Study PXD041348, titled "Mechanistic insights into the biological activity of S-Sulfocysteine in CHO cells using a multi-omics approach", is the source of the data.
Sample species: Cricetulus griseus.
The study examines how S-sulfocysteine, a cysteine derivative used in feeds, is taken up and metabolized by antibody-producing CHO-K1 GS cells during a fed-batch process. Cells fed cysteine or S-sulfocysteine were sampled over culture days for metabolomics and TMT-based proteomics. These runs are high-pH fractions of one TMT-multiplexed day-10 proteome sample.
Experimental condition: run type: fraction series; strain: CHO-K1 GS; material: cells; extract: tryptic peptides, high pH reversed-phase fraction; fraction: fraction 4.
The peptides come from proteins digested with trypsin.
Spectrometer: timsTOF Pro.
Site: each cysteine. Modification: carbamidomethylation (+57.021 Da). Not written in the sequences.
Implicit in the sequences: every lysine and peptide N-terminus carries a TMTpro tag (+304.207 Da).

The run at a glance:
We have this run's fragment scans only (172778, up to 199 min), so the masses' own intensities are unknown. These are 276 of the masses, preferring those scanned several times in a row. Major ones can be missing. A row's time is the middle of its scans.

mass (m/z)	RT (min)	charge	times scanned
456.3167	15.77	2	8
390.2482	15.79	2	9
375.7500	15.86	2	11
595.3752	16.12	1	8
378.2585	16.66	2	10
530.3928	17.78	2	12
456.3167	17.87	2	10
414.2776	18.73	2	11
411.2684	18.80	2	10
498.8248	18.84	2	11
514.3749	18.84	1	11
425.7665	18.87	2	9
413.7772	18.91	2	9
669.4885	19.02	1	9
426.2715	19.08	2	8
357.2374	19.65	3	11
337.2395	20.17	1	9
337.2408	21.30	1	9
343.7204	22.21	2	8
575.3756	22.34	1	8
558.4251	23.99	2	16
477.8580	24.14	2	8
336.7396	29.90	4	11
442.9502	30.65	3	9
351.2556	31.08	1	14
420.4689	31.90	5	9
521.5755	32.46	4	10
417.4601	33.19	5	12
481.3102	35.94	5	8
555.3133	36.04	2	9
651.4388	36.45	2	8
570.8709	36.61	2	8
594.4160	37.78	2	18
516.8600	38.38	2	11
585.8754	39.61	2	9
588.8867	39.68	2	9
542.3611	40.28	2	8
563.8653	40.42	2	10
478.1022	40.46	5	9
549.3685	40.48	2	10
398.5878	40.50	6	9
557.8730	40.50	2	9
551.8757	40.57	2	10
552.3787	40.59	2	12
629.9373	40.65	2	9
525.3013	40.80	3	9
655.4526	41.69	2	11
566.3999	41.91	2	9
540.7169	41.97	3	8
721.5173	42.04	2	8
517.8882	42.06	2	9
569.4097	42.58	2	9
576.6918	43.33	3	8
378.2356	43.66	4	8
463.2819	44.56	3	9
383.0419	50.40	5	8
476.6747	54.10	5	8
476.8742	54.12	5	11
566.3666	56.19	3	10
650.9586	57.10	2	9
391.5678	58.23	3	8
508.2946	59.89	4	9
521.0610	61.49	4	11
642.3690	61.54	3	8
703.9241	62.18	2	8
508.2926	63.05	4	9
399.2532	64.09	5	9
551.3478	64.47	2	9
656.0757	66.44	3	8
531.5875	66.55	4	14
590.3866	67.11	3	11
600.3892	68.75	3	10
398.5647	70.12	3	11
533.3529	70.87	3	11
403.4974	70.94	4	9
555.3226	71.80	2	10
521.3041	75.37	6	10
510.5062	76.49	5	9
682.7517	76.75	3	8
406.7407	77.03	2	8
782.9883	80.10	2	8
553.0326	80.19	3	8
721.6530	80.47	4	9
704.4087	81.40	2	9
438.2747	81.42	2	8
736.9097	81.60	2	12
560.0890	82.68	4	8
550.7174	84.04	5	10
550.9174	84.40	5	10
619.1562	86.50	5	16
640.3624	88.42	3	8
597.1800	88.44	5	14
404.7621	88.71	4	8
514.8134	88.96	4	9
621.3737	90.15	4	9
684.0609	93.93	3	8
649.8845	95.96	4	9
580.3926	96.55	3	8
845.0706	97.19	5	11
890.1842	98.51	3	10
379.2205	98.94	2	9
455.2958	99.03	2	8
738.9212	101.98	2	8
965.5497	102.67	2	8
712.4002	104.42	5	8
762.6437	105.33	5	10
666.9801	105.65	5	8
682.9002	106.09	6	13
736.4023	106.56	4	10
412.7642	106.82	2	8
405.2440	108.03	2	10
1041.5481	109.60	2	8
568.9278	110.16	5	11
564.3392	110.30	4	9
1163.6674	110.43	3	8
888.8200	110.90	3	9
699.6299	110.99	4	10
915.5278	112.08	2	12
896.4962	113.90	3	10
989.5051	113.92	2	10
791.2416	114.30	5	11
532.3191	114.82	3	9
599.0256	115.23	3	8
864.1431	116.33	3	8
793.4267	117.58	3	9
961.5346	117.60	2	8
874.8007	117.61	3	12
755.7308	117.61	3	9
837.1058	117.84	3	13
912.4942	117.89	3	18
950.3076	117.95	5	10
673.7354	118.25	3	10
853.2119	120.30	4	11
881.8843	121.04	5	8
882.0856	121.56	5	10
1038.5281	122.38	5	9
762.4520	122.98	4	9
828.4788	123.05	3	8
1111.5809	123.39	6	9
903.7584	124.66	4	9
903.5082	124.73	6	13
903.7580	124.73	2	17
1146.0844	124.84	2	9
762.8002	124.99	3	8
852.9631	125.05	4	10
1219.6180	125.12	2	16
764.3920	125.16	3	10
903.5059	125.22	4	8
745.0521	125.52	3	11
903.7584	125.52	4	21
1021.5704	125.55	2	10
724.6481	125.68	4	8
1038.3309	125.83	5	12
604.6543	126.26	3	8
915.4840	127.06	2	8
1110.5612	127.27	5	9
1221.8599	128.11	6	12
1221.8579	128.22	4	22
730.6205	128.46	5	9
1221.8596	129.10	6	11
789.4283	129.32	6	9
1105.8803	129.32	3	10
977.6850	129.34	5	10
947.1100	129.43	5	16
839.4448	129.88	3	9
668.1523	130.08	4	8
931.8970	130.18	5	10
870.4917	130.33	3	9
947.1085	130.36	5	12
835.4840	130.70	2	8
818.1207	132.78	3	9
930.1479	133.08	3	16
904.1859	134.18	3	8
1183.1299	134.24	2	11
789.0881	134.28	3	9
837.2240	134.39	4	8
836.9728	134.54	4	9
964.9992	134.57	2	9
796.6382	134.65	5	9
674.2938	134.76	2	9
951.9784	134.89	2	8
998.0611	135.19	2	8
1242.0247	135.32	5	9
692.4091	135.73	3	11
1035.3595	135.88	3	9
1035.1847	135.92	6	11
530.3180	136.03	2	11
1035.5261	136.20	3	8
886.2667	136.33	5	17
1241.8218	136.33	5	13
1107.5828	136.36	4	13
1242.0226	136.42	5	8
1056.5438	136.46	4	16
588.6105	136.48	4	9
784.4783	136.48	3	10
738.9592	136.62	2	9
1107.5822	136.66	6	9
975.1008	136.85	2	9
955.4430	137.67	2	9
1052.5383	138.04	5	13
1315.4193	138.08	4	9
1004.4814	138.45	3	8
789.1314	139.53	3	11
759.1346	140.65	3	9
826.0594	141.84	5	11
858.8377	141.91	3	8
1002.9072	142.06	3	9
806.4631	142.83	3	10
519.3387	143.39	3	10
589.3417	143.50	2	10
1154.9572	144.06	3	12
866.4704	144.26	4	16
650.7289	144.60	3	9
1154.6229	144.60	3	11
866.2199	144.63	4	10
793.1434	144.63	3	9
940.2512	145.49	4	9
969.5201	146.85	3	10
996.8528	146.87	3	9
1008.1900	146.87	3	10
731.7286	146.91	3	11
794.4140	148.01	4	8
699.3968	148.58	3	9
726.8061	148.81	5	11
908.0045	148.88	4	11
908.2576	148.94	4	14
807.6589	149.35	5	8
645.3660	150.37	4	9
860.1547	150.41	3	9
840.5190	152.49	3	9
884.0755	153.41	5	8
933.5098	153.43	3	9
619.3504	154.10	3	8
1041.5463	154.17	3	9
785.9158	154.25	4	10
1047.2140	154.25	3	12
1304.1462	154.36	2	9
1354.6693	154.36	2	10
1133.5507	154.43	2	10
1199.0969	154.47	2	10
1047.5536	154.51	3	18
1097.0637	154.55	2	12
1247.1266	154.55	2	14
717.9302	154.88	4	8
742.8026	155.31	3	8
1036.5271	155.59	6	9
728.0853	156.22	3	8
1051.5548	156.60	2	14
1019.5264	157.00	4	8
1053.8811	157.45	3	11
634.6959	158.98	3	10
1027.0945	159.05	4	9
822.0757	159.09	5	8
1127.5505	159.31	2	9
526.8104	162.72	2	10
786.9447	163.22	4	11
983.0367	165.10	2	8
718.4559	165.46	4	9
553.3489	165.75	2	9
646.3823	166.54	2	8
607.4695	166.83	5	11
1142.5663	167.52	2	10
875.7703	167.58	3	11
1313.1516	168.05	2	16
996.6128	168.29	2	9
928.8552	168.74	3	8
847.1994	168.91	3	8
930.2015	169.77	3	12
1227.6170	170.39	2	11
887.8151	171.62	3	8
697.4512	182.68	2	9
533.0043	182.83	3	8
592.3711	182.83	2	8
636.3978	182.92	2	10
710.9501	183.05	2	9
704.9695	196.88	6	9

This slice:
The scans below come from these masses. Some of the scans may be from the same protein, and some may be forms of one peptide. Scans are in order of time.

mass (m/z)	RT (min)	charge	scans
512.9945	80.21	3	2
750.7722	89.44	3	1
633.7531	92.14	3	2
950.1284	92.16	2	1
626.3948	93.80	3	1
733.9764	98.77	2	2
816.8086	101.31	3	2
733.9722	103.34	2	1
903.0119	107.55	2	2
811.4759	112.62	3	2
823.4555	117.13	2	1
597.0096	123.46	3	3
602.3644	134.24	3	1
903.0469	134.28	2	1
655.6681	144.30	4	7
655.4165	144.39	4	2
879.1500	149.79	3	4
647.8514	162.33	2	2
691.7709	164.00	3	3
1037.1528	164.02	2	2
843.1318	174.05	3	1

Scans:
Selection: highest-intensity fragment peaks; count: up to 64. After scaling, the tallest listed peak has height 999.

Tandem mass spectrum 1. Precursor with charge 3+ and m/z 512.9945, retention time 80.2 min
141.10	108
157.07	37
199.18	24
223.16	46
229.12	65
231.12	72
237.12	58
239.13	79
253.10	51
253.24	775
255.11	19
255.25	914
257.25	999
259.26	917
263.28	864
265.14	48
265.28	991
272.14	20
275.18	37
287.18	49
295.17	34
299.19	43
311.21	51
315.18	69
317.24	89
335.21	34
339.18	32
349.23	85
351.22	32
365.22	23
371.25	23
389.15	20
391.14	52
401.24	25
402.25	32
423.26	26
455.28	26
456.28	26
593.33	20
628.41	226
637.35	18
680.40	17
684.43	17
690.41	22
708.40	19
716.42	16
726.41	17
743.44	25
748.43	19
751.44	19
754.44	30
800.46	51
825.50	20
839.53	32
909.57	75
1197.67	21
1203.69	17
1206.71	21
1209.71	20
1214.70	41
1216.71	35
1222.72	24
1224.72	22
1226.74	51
Peptide call: KGDLLLNR
ID confidence: 0.90
From: 26S proteasome non-ATPase regulatory subunit 6 (Psmd6, G3HIS0)
Peak identities:
y2-NH3 272.14
y3 402.25
b3^2 455.28
y5 628.41
y6-NH3 726.41
y6 743.44
y7 800.46
b3 909.57

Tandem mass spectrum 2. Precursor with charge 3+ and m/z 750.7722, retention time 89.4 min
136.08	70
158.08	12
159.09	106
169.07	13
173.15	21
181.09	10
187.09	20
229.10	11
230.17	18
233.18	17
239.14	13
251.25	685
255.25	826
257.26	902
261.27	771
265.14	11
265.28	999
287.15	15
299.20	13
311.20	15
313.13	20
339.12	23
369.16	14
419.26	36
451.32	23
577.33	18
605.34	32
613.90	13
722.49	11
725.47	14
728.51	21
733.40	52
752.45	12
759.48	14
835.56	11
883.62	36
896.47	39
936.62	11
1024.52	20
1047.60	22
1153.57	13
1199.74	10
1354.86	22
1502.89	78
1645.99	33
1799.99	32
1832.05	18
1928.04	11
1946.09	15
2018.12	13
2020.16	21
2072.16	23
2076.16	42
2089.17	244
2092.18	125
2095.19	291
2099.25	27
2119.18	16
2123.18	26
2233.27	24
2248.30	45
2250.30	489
Peptide call: NWQYQETIKK
ID confidence: 0.90
From: 26S proteasome non-ATPase regulatory subunit 6 (Psmd6, G3HIS0)
Peak identities:
immonium Y 136.08
immonium W 159.09
b1 419.26
y1 451.32
b2 605.34
y5^2 613.90
b3 733.40
y2 883.62
b4 896.47
b5 1024.52
b6 1153.57
y6 1354.86
y8 1645.99
b9 1799.99
y9 1832.05
precursor 2250.30

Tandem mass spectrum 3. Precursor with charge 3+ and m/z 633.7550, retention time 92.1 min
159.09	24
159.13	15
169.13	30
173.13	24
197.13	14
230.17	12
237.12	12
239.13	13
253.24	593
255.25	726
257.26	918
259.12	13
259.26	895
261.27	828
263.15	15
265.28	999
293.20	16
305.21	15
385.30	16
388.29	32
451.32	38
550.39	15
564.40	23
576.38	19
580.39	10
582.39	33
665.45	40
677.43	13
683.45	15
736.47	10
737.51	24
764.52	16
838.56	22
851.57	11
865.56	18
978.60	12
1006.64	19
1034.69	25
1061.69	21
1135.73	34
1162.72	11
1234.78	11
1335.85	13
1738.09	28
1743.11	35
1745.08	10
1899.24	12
Peptide call: KTPVTVTLK
ID confidence: 0.90
From: Hypoxia up-regulated protein 1 (HYOU1, Q60432)
Peak identities:
whole tag 305.21
y1 451.32
y2 564.40
y3 665.45
b1 737.51
y4 764.52
b2 838.56
y5 865.56
b4 1034.69
y7 1061.69
b5 1135.73
y8 1162.72
b7 1335.85
precursor 1899.24

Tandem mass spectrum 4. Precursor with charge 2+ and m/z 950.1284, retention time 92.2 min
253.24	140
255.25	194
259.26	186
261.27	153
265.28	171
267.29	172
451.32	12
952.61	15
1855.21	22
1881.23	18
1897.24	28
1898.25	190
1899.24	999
Peptide call: KTPVTVTLK
ID confidence: 0.60
From: Hypoxia up-regulated protein 1 (HYOU1, Q60432), if the peptide is right
Peak identities:
y1 451.32
precursor 1899.24

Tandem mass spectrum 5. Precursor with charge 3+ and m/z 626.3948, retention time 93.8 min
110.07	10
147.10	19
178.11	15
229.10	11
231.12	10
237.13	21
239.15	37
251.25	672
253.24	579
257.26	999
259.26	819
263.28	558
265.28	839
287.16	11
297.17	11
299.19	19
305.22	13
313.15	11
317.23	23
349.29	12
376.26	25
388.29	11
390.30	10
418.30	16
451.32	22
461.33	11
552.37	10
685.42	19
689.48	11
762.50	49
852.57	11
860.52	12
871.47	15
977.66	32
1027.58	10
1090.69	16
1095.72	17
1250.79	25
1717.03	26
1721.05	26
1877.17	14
Peptide call: LKGVGESFK
ID confidence: 0.90
From: a variant or close relative of Hypoxia up-regulated protein 1 (HYOU1, Q60432)
Peak identities:
a1 390.30
b1 418.30
y1 451.32
y3 685.42
y5 871.47
y7 1027.58
precursor 1877.17

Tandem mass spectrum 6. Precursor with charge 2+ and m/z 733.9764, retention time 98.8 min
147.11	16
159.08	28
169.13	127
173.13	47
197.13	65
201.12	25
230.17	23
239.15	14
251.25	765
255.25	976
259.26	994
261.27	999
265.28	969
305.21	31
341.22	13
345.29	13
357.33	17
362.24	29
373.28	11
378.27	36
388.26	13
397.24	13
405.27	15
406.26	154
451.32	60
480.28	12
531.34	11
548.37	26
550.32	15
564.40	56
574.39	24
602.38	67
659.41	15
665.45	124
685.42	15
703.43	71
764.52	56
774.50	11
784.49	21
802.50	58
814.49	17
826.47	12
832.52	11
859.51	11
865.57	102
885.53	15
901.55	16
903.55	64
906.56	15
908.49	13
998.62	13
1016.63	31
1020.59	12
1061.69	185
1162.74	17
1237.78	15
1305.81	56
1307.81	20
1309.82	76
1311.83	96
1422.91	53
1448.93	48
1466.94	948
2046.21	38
Against scan 3, the neutral mass is about 432.30 Da lighter. The peaks in common include that scan's y1, y2, y3, y4, y5 and y7. Moved by the same mass: that scan's b2 to 406.26 (b1 here), b4 to 602.38 (b3 here), b5 to 703.43 (b4 here), b7 to 903.55 (b6 here).
Peptide call: TPVTVTLK
ID confidence: 0.90
From: Hypoxia up-regulated protein 1 (HYOU1, Q60432)
Peak identities:
whole tag 305.21
a1 378.27
b1 406.26
y1 451.32
y7^2 531.34
y2 564.40
a3 574.39
b3 602.38
y3 665.45
b4-H2O 685.42
b4 703.43
y4 764.52
a5 774.50
b5-H2O 784.49
b5 802.50
y5 865.57
b6-H2O 885.53
b6 903.55
b7-H2O 998.62
b7 1016.63
y7 1061.69
precursor 1466.94

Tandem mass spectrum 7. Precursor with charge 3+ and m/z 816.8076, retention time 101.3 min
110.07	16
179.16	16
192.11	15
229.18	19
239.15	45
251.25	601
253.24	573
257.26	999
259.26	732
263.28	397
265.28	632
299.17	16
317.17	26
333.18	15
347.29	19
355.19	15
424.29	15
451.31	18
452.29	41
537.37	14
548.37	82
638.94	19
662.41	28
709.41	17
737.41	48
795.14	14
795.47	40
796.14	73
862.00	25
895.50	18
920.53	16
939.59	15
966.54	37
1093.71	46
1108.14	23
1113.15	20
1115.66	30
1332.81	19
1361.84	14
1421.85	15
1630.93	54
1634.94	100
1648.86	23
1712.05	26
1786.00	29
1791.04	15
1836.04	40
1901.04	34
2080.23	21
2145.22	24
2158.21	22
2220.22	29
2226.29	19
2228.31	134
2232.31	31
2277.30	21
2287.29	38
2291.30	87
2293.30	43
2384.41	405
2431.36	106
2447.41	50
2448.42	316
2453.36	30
Peptide call: FLGDSAAGM[Oxidation]AIKNPK
ID confidence: 0.90
From: Hypoxia up-regulated protein 1 (HYOU1, Q60432)
Peak identities:
a1 424.29
y1 451.31
b1 452.29
a2 537.37
y2 548.37
y3 662.41
a4 709.41
b4 737.41
precursor-CH4SO^3 795.47
b6 895.50
b7 966.54
b13 1901.04
precursor 2448.42

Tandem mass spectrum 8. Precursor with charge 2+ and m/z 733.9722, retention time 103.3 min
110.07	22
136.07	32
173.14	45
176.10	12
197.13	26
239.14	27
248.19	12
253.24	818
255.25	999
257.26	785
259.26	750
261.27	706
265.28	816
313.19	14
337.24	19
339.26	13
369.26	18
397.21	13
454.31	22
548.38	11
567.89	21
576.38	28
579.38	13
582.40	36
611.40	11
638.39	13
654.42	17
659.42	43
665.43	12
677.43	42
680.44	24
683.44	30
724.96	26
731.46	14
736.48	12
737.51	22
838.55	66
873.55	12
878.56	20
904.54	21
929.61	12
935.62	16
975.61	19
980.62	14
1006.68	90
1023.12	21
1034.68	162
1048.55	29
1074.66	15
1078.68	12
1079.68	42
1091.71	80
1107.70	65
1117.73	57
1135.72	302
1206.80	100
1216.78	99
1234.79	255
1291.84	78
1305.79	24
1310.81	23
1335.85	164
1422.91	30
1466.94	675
Against scan 3, the neutral mass is about 432.31 Da lighter. Recurring here: that scan's b1, b2, b4, b5 and b7.
Peptide call: KTPVTVTL
ID confidence: 0.99
From: Hypoxia up-regulated protein 1 (HYOU1, Q60432)
Peak identities:
b7-H2O^2 659.42
precursor-H2O^2 724.96
b1 737.51
b2 838.55
b3 935.62
a4 1006.68
b4 1034.68
b5-H2O 1117.73
b5 1135.72
a6 1206.80
b6-H2O 1216.78
b6 1234.79
b7 1335.85
precursor 1466.94

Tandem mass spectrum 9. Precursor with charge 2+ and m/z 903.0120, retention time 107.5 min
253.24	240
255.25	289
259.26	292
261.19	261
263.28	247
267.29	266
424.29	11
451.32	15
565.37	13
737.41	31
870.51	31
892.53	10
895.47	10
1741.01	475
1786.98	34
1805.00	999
Peptide call: FLGDSAAGM[Oxidation]AIK
ID confidence: 0.90
From: Hypoxia up-regulated protein 1 (HYOU1, Q60432)
Peak identities:
a1 424.29
y1 451.32
b2 565.37
b4 737.41
b6 895.47
precursor 1805.00

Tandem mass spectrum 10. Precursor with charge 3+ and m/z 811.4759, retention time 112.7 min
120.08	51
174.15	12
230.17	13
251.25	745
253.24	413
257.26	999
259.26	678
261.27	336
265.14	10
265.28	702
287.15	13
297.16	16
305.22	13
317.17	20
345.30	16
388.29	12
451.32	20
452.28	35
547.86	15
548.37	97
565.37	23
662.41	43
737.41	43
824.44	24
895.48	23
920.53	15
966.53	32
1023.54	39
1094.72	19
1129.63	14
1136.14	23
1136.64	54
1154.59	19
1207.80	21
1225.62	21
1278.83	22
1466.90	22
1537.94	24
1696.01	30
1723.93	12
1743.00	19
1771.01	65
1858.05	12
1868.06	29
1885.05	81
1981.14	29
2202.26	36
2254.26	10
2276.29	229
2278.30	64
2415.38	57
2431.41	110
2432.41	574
Compared with scan 7, the neutral mass is about 16.00 Da lighter. The peaks in common include that scan's b1, b4, b6, b7, y1, y2 and y3. Moved by the same mass: that scan's b13 to 1885.05.
Peptide call: FLGDSAAGMAIKNPK
ID confidence: 0.90
From: Hypoxia up-regulated protein 1 (HYOU1, Q60432)
Peak identities:
immonium F 120.08
whole tag 305.22
y1 451.32
b1 452.28
y4^2 547.86
y2 548.37
b2 565.37
y3 662.41
b4 737.41
b5 824.44
b6 895.48
b7 966.53
b8 1023.54
y4 1094.72
b9 1154.59
y5 1207.80
b10 1225.62
y6 1278.83
y8 1466.90
y9 1537.94
y11 1696.01
b12 1771.01
y13 1868.06
b13 1885.05
y14 1981.14
precursor 2432.41

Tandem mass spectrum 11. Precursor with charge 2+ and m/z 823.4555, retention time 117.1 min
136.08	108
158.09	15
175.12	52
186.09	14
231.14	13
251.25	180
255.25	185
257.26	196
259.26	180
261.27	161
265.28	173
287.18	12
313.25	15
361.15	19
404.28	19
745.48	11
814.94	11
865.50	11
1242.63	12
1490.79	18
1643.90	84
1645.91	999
Peptide call: VYQGLYCVAIR
ID confidence: 0.90
From: 26S proteasome non-ATPase regulatory subunit 6 (Psmd6, G3HIS0)
Peak identities:
immonium Y 136.08
y1-NH3 158.09
y1 175.12
b1 404.28
precursor-NH3^2 814.94
b5 865.50
y10 1242.63
precursor 1645.91

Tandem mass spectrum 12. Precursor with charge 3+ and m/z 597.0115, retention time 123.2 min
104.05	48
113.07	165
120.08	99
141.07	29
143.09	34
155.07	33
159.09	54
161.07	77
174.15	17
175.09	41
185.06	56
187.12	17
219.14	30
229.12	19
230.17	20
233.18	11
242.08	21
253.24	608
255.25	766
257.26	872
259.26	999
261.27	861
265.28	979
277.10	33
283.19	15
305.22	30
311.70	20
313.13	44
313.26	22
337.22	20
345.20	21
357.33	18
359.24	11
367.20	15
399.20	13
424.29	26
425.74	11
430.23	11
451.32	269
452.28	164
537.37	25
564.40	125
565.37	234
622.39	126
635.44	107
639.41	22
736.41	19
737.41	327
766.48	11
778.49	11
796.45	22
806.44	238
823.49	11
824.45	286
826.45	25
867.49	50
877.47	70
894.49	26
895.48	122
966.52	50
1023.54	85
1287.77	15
Compared with scan 9, this peptide measures about 16.00 Da lighter. Recurring here: that scan's b2, b4, b6 and y1.
Peptide call: FLGDSAAGMAIK
ID confidence: 0.99
From: Hypoxia up-regulated protein 1 (HYOU1, Q60432)
Peak identities:
immonium M 104.05
immonium F 120.08
whole tag 305.22
a1 424.29
y1 451.32
b1 452.28
a2 537.37
y2 564.40
b2 565.37
b3 622.39
y3 635.44
b4 737.41
y4 766.48
a5 796.45
b5-H2O 806.44
b5 824.45
a6 867.49
b6-H2O 877.47
b6 895.48
b7 966.52
b8 1023.54

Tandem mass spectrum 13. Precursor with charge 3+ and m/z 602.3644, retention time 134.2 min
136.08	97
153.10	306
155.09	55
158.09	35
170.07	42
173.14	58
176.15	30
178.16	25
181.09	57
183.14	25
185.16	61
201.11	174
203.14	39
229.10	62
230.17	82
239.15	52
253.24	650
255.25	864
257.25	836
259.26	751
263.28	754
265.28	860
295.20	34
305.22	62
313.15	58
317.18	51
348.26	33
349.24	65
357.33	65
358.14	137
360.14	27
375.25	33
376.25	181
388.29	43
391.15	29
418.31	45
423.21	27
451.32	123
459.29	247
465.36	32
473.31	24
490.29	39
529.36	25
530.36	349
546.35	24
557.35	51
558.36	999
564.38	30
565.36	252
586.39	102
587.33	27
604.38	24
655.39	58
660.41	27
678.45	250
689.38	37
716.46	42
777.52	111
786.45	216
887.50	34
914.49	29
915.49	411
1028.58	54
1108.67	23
Peptide call: PGVPMEIVLNK
ID confidence: 0.99
From: Hypoxia up-regulated protein 1 (HYOU1, Q60432)
Peak identities:
whole tag 305.22
int. PME 358.14
y1 451.32
b2 459.29
a3 530.36
b3 558.36
y2 565.36
y3 678.45
y4 777.52
b5 786.45
a6 887.50
b6 915.49
b7 1028.58

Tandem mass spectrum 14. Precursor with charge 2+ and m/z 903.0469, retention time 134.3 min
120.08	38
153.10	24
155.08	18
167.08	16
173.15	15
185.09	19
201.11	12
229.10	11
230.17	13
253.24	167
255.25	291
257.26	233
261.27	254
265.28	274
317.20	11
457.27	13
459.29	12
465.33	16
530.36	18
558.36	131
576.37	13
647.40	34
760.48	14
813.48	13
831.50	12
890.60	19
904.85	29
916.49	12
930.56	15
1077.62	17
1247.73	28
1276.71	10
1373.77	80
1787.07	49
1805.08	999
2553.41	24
Peptide call: PGVPMEIVLNK
ID confidence: 0.50
From: Hypoxia up-regulated protein 1 (HYOU1, Q60432), if the peptide is right
Peak identities:
b2 459.29
a3 530.36
b3 558.36
y4-NH3 760.48
y5 890.60
y8 1247.73
precursor 1805.08

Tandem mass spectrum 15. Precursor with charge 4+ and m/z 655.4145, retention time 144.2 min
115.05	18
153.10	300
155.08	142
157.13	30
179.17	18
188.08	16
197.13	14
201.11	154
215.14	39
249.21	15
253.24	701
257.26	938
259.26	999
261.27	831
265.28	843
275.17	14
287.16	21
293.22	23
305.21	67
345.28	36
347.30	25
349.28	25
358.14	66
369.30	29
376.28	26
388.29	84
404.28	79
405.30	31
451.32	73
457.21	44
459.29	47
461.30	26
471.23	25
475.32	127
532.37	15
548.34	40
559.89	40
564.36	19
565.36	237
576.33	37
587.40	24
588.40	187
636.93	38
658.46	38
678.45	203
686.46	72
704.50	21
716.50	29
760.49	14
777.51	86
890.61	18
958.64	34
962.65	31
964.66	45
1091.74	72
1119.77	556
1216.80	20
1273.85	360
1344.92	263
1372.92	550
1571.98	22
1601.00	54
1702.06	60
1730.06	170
Peptide call: no peptide assigned

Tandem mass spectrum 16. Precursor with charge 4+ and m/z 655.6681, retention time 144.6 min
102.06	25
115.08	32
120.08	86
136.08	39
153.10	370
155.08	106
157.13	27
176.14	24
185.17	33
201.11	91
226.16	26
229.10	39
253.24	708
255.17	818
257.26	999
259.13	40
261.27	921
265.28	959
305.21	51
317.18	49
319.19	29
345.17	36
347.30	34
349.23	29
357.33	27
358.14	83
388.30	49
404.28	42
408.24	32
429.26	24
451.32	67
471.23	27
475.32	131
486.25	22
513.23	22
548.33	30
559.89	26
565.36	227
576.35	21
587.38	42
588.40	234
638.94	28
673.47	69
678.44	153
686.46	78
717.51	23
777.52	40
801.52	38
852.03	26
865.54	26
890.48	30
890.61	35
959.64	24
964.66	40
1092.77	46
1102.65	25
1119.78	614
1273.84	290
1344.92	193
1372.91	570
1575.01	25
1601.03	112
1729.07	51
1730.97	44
Against scan 13, the neutral mass is about 814.57 Da heavier. Recurring here: scan 13's y1, y2, y3 and y4. Shifted by that mass: that scan's b2 to 1273.84 (b7 here), b3 to 1372.91 (b8 here), b5 to 1601.03 (b10 here).
Peptide call: VAIVKPGVPMEIVLNK
ID confidence: 0.99
From: Hypoxia up-regulated protein 1 (HYOU1, Q60432)
Peak identities:
immonium E 102.06
whole tag 305.21
int. PME 358.14
b1 404.28
y1 451.32
int. PMEI 471.23
b2 475.32
y2-NH3 548.33
y2 565.36
int. KPG 587.38
b3 588.40
y3 678.44
y4 777.52
b11^2 865.54
y5 890.61
b5 1119.78
b7 1273.84
a8 1344.92
b8 1372.91
b10 1601.03

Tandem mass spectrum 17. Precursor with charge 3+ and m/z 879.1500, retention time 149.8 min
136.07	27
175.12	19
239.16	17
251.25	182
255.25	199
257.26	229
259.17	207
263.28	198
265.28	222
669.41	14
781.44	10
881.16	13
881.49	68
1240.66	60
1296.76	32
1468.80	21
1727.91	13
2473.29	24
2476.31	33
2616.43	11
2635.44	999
Peptide call: AEYLCLIGDKEGALTAFR
ID confidence: 0.60
From: 26S proteasome non-ATPase regulatory subunit 6 (Psmd6, G3HIS0), if the peptide is right
Peak identities:
immonium Y 136.07
y1 175.12
b4 781.44
y9 1296.76
y11 1468.80
precursor 2635.44

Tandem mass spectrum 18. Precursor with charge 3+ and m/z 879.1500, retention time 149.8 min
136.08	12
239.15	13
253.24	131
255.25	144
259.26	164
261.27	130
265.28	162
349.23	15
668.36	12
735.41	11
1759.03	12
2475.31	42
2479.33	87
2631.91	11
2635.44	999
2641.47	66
Peptide call: AEYLCLIGDKEGALTAFR
ID confidence: 0.60
From: 26S proteasome non-ATPase regulatory subunit 6 (Psmd6, G3HIS0), if the peptide is right
Peak identities:
immonium Y 136.08
b3 668.36
y7 735.41
precursor 2635.44

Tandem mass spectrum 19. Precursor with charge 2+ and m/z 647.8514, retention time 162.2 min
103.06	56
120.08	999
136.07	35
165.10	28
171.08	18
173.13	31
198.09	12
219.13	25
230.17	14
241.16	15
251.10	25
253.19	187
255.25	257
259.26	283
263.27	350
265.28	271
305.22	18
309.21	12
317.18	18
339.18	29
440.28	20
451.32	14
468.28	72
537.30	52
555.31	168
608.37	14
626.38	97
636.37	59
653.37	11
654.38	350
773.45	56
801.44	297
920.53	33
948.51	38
Peptide call: YSVFFQSL
ID confidence: 0.99
From: 26S proteasome non-ATPase regulatory subunit 6 (Psmd6, G3HIS0)
Peak identities:
immonium F 120.08
y2 219.13
a1 440.28
b1 468.28
b2-H2O 537.30
b2 555.31
a3 626.38
b3-H2O 636.37
b3 654.38
a4 773.45
b4 801.44
b5 948.51

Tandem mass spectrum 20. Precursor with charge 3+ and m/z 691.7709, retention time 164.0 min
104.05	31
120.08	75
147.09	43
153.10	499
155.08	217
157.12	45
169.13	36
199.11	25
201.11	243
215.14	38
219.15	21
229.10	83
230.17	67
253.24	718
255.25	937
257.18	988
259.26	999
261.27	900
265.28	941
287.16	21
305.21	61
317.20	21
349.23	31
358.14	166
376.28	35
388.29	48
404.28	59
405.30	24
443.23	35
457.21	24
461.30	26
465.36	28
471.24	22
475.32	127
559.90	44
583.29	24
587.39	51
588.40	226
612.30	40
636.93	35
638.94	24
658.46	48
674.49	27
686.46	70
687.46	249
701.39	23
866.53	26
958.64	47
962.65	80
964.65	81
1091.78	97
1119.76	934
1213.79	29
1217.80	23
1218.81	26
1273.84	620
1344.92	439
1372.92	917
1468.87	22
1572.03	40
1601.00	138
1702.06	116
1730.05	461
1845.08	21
Relative to scan 16, the neutral mass is about 546.35 Da lighter. Recurring here: that scan's b1, b2, b3, b5, b7, b8 and b10.
Peptide call: VAIVKPGVPMEIVL
ID confidence: 0.99
From: Hypoxia up-regulated protein 1 (HYOU1, Q60432)
Peak identities:
immonium M 104.05
whole tag 305.21
int. PME 358.14
a1 376.28
b1 404.28
int. VPME 457.21
b2 475.32
b3 588.40
b4 687.46
y6 701.39
a5 1091.78
b5 1119.76
b7 1273.84
a8 1344.92
b8 1372.92
y11-NH3 1468.87
b10 1601.00
a11 1702.06
b11 1730.05

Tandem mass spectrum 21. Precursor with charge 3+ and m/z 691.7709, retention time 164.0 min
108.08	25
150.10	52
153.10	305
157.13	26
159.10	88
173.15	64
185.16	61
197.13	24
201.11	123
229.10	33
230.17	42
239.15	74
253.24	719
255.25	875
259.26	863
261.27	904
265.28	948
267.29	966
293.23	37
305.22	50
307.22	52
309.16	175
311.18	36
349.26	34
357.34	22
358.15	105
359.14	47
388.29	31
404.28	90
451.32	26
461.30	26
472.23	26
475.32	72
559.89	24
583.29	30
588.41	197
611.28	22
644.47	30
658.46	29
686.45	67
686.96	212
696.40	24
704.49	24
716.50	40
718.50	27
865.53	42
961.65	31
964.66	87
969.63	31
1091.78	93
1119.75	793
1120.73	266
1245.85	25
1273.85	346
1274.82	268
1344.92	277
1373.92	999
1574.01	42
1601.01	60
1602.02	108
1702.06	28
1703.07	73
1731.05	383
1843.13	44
Same precursor as scan 20 and at about the same time. Shared peaks include scan 20's b1, b2, b3, b7 and b10.
Peptide call: VAIVKPGVPMEIVL
ID confidence: 0.75
From: Hypoxia up-regulated protein 1 (HYOU1, Q60432), if the peptide is right
Peak identities:
b1 404.28
b2 475.32
b3 588.41
b8^2 686.96
b11^2 865.53
a7 1245.85
b7 1273.85
b10 1601.01
b10 iso1 1602.02
b12 1843.13

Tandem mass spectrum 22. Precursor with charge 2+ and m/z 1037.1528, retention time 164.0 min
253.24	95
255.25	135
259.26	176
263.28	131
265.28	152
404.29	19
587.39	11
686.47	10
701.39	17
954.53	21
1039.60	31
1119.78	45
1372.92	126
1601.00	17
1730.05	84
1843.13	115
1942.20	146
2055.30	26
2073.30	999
The same neutral mass as scan 20, in a different charge state and at about the same time. Recurring here: scan 20's b5, b8, b10, b11 and y6.
Peptide call: VAIVKPGVPMEIVL
ID confidence: 0.99
From: Hypoxia up-regulated protein 1 (HYOU1, Q60432)
Peak identities:
y6 701.39
y9 954.53
b5 1119.78
b8 1372.92
b10 1601.00
b11 1730.05
b12 1843.13
b13 1942.20
precursor 2073.30

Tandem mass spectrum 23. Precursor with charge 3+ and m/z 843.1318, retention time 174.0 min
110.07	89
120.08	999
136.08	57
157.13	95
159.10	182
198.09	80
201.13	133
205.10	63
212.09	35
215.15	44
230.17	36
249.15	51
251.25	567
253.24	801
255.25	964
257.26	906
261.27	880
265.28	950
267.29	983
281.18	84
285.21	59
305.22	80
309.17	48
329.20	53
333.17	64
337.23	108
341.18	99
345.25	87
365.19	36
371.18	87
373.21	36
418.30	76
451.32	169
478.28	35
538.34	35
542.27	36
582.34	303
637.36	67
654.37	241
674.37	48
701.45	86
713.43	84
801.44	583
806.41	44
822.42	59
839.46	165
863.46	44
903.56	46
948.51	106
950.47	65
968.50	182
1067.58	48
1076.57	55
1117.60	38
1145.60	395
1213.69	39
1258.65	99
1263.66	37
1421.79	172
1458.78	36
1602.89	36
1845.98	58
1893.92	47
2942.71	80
Compared with scan 19, the neutral mass is about 1232.69 Da heavier. Shared peaks include that scan's b3, b4 and b5.
Peptide call: YSVFFQSLAIVEQEMK
ID confidence: 0.99
From: 26S proteasome non-ATPase regulatory subunit 6 (Psmd6, G3HIS0)
Peak identities:
immonium F 120.08
immonium Y 136.08
y1 451.32
b3 654.37
b4 801.44
y4-NH3 822.42
y4 839.46
b5 948.51
y5 968.50
b6 1076.57
b7-H2O 1145.60

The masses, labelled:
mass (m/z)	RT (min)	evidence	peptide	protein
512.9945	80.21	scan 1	KGDLLLNR	Psmd6
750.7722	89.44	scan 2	NWQYQETIKK	Psmd6
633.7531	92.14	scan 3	KTPVTVTLK	HYOU1
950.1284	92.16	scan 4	KTPVTVTLK (uncertain)	HYOU1, if the peptide is right
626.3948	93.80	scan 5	LKGVGESFK	a variant or close relative of HYOU1
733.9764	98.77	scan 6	TPVTVTLK	HYOU1
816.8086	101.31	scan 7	FLGDSAAGM[Oxidation]AIKNPK	HYOU1
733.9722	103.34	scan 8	KTPVTVTL	HYOU1
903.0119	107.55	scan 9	FLGDSAAGM[Oxidation]AIK	HYOU1
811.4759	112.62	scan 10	FLGDSAAGMAIKNPK	HYOU1
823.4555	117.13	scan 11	VYQGLYCVAIR	Psmd6
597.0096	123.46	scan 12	FLGDSAAGMAIK	HYOU1
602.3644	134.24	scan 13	PGVPMEIVLNK	HYOU1
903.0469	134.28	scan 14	PGVPMEIVLNK (uncertain)	HYOU1, if the peptide is right
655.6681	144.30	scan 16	VAIVKPGVPMEIVLNK	HYOU1
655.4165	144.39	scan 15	no label	-
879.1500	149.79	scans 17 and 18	AEYLCLIGDKEGALTAFR (uncertain)	Psmd6, if the peptide is right
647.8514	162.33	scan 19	YSVFFQSL	Psmd6
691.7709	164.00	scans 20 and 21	VAIVKPGVPMEIVL	HYOU1
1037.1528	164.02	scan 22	VAIVKPGVPMEIVL	HYOU1
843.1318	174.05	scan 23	YSVFFQSLAIVEQEMK	Psmd6

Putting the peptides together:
- Scans 1, 2, 11, 19 and 23: 5 peptides of 26S proteasome non-ATPase regulatory subunit 6 (Psmd6, G3HIS0). These scans cover residues 182-192, 268-283 and 363-379 of its 389 residues. Scans 17 and 18 may belong here too.
- Scans 3, 5, 6, 7, 8, 9, 10, 12, 13, 16, 20 and 22: 9 peptides of Hypoxia up-regulated protein 1 (HYOU1, Q60432) or of its close relatives. Scans 4, 14 and 21 may belong here too.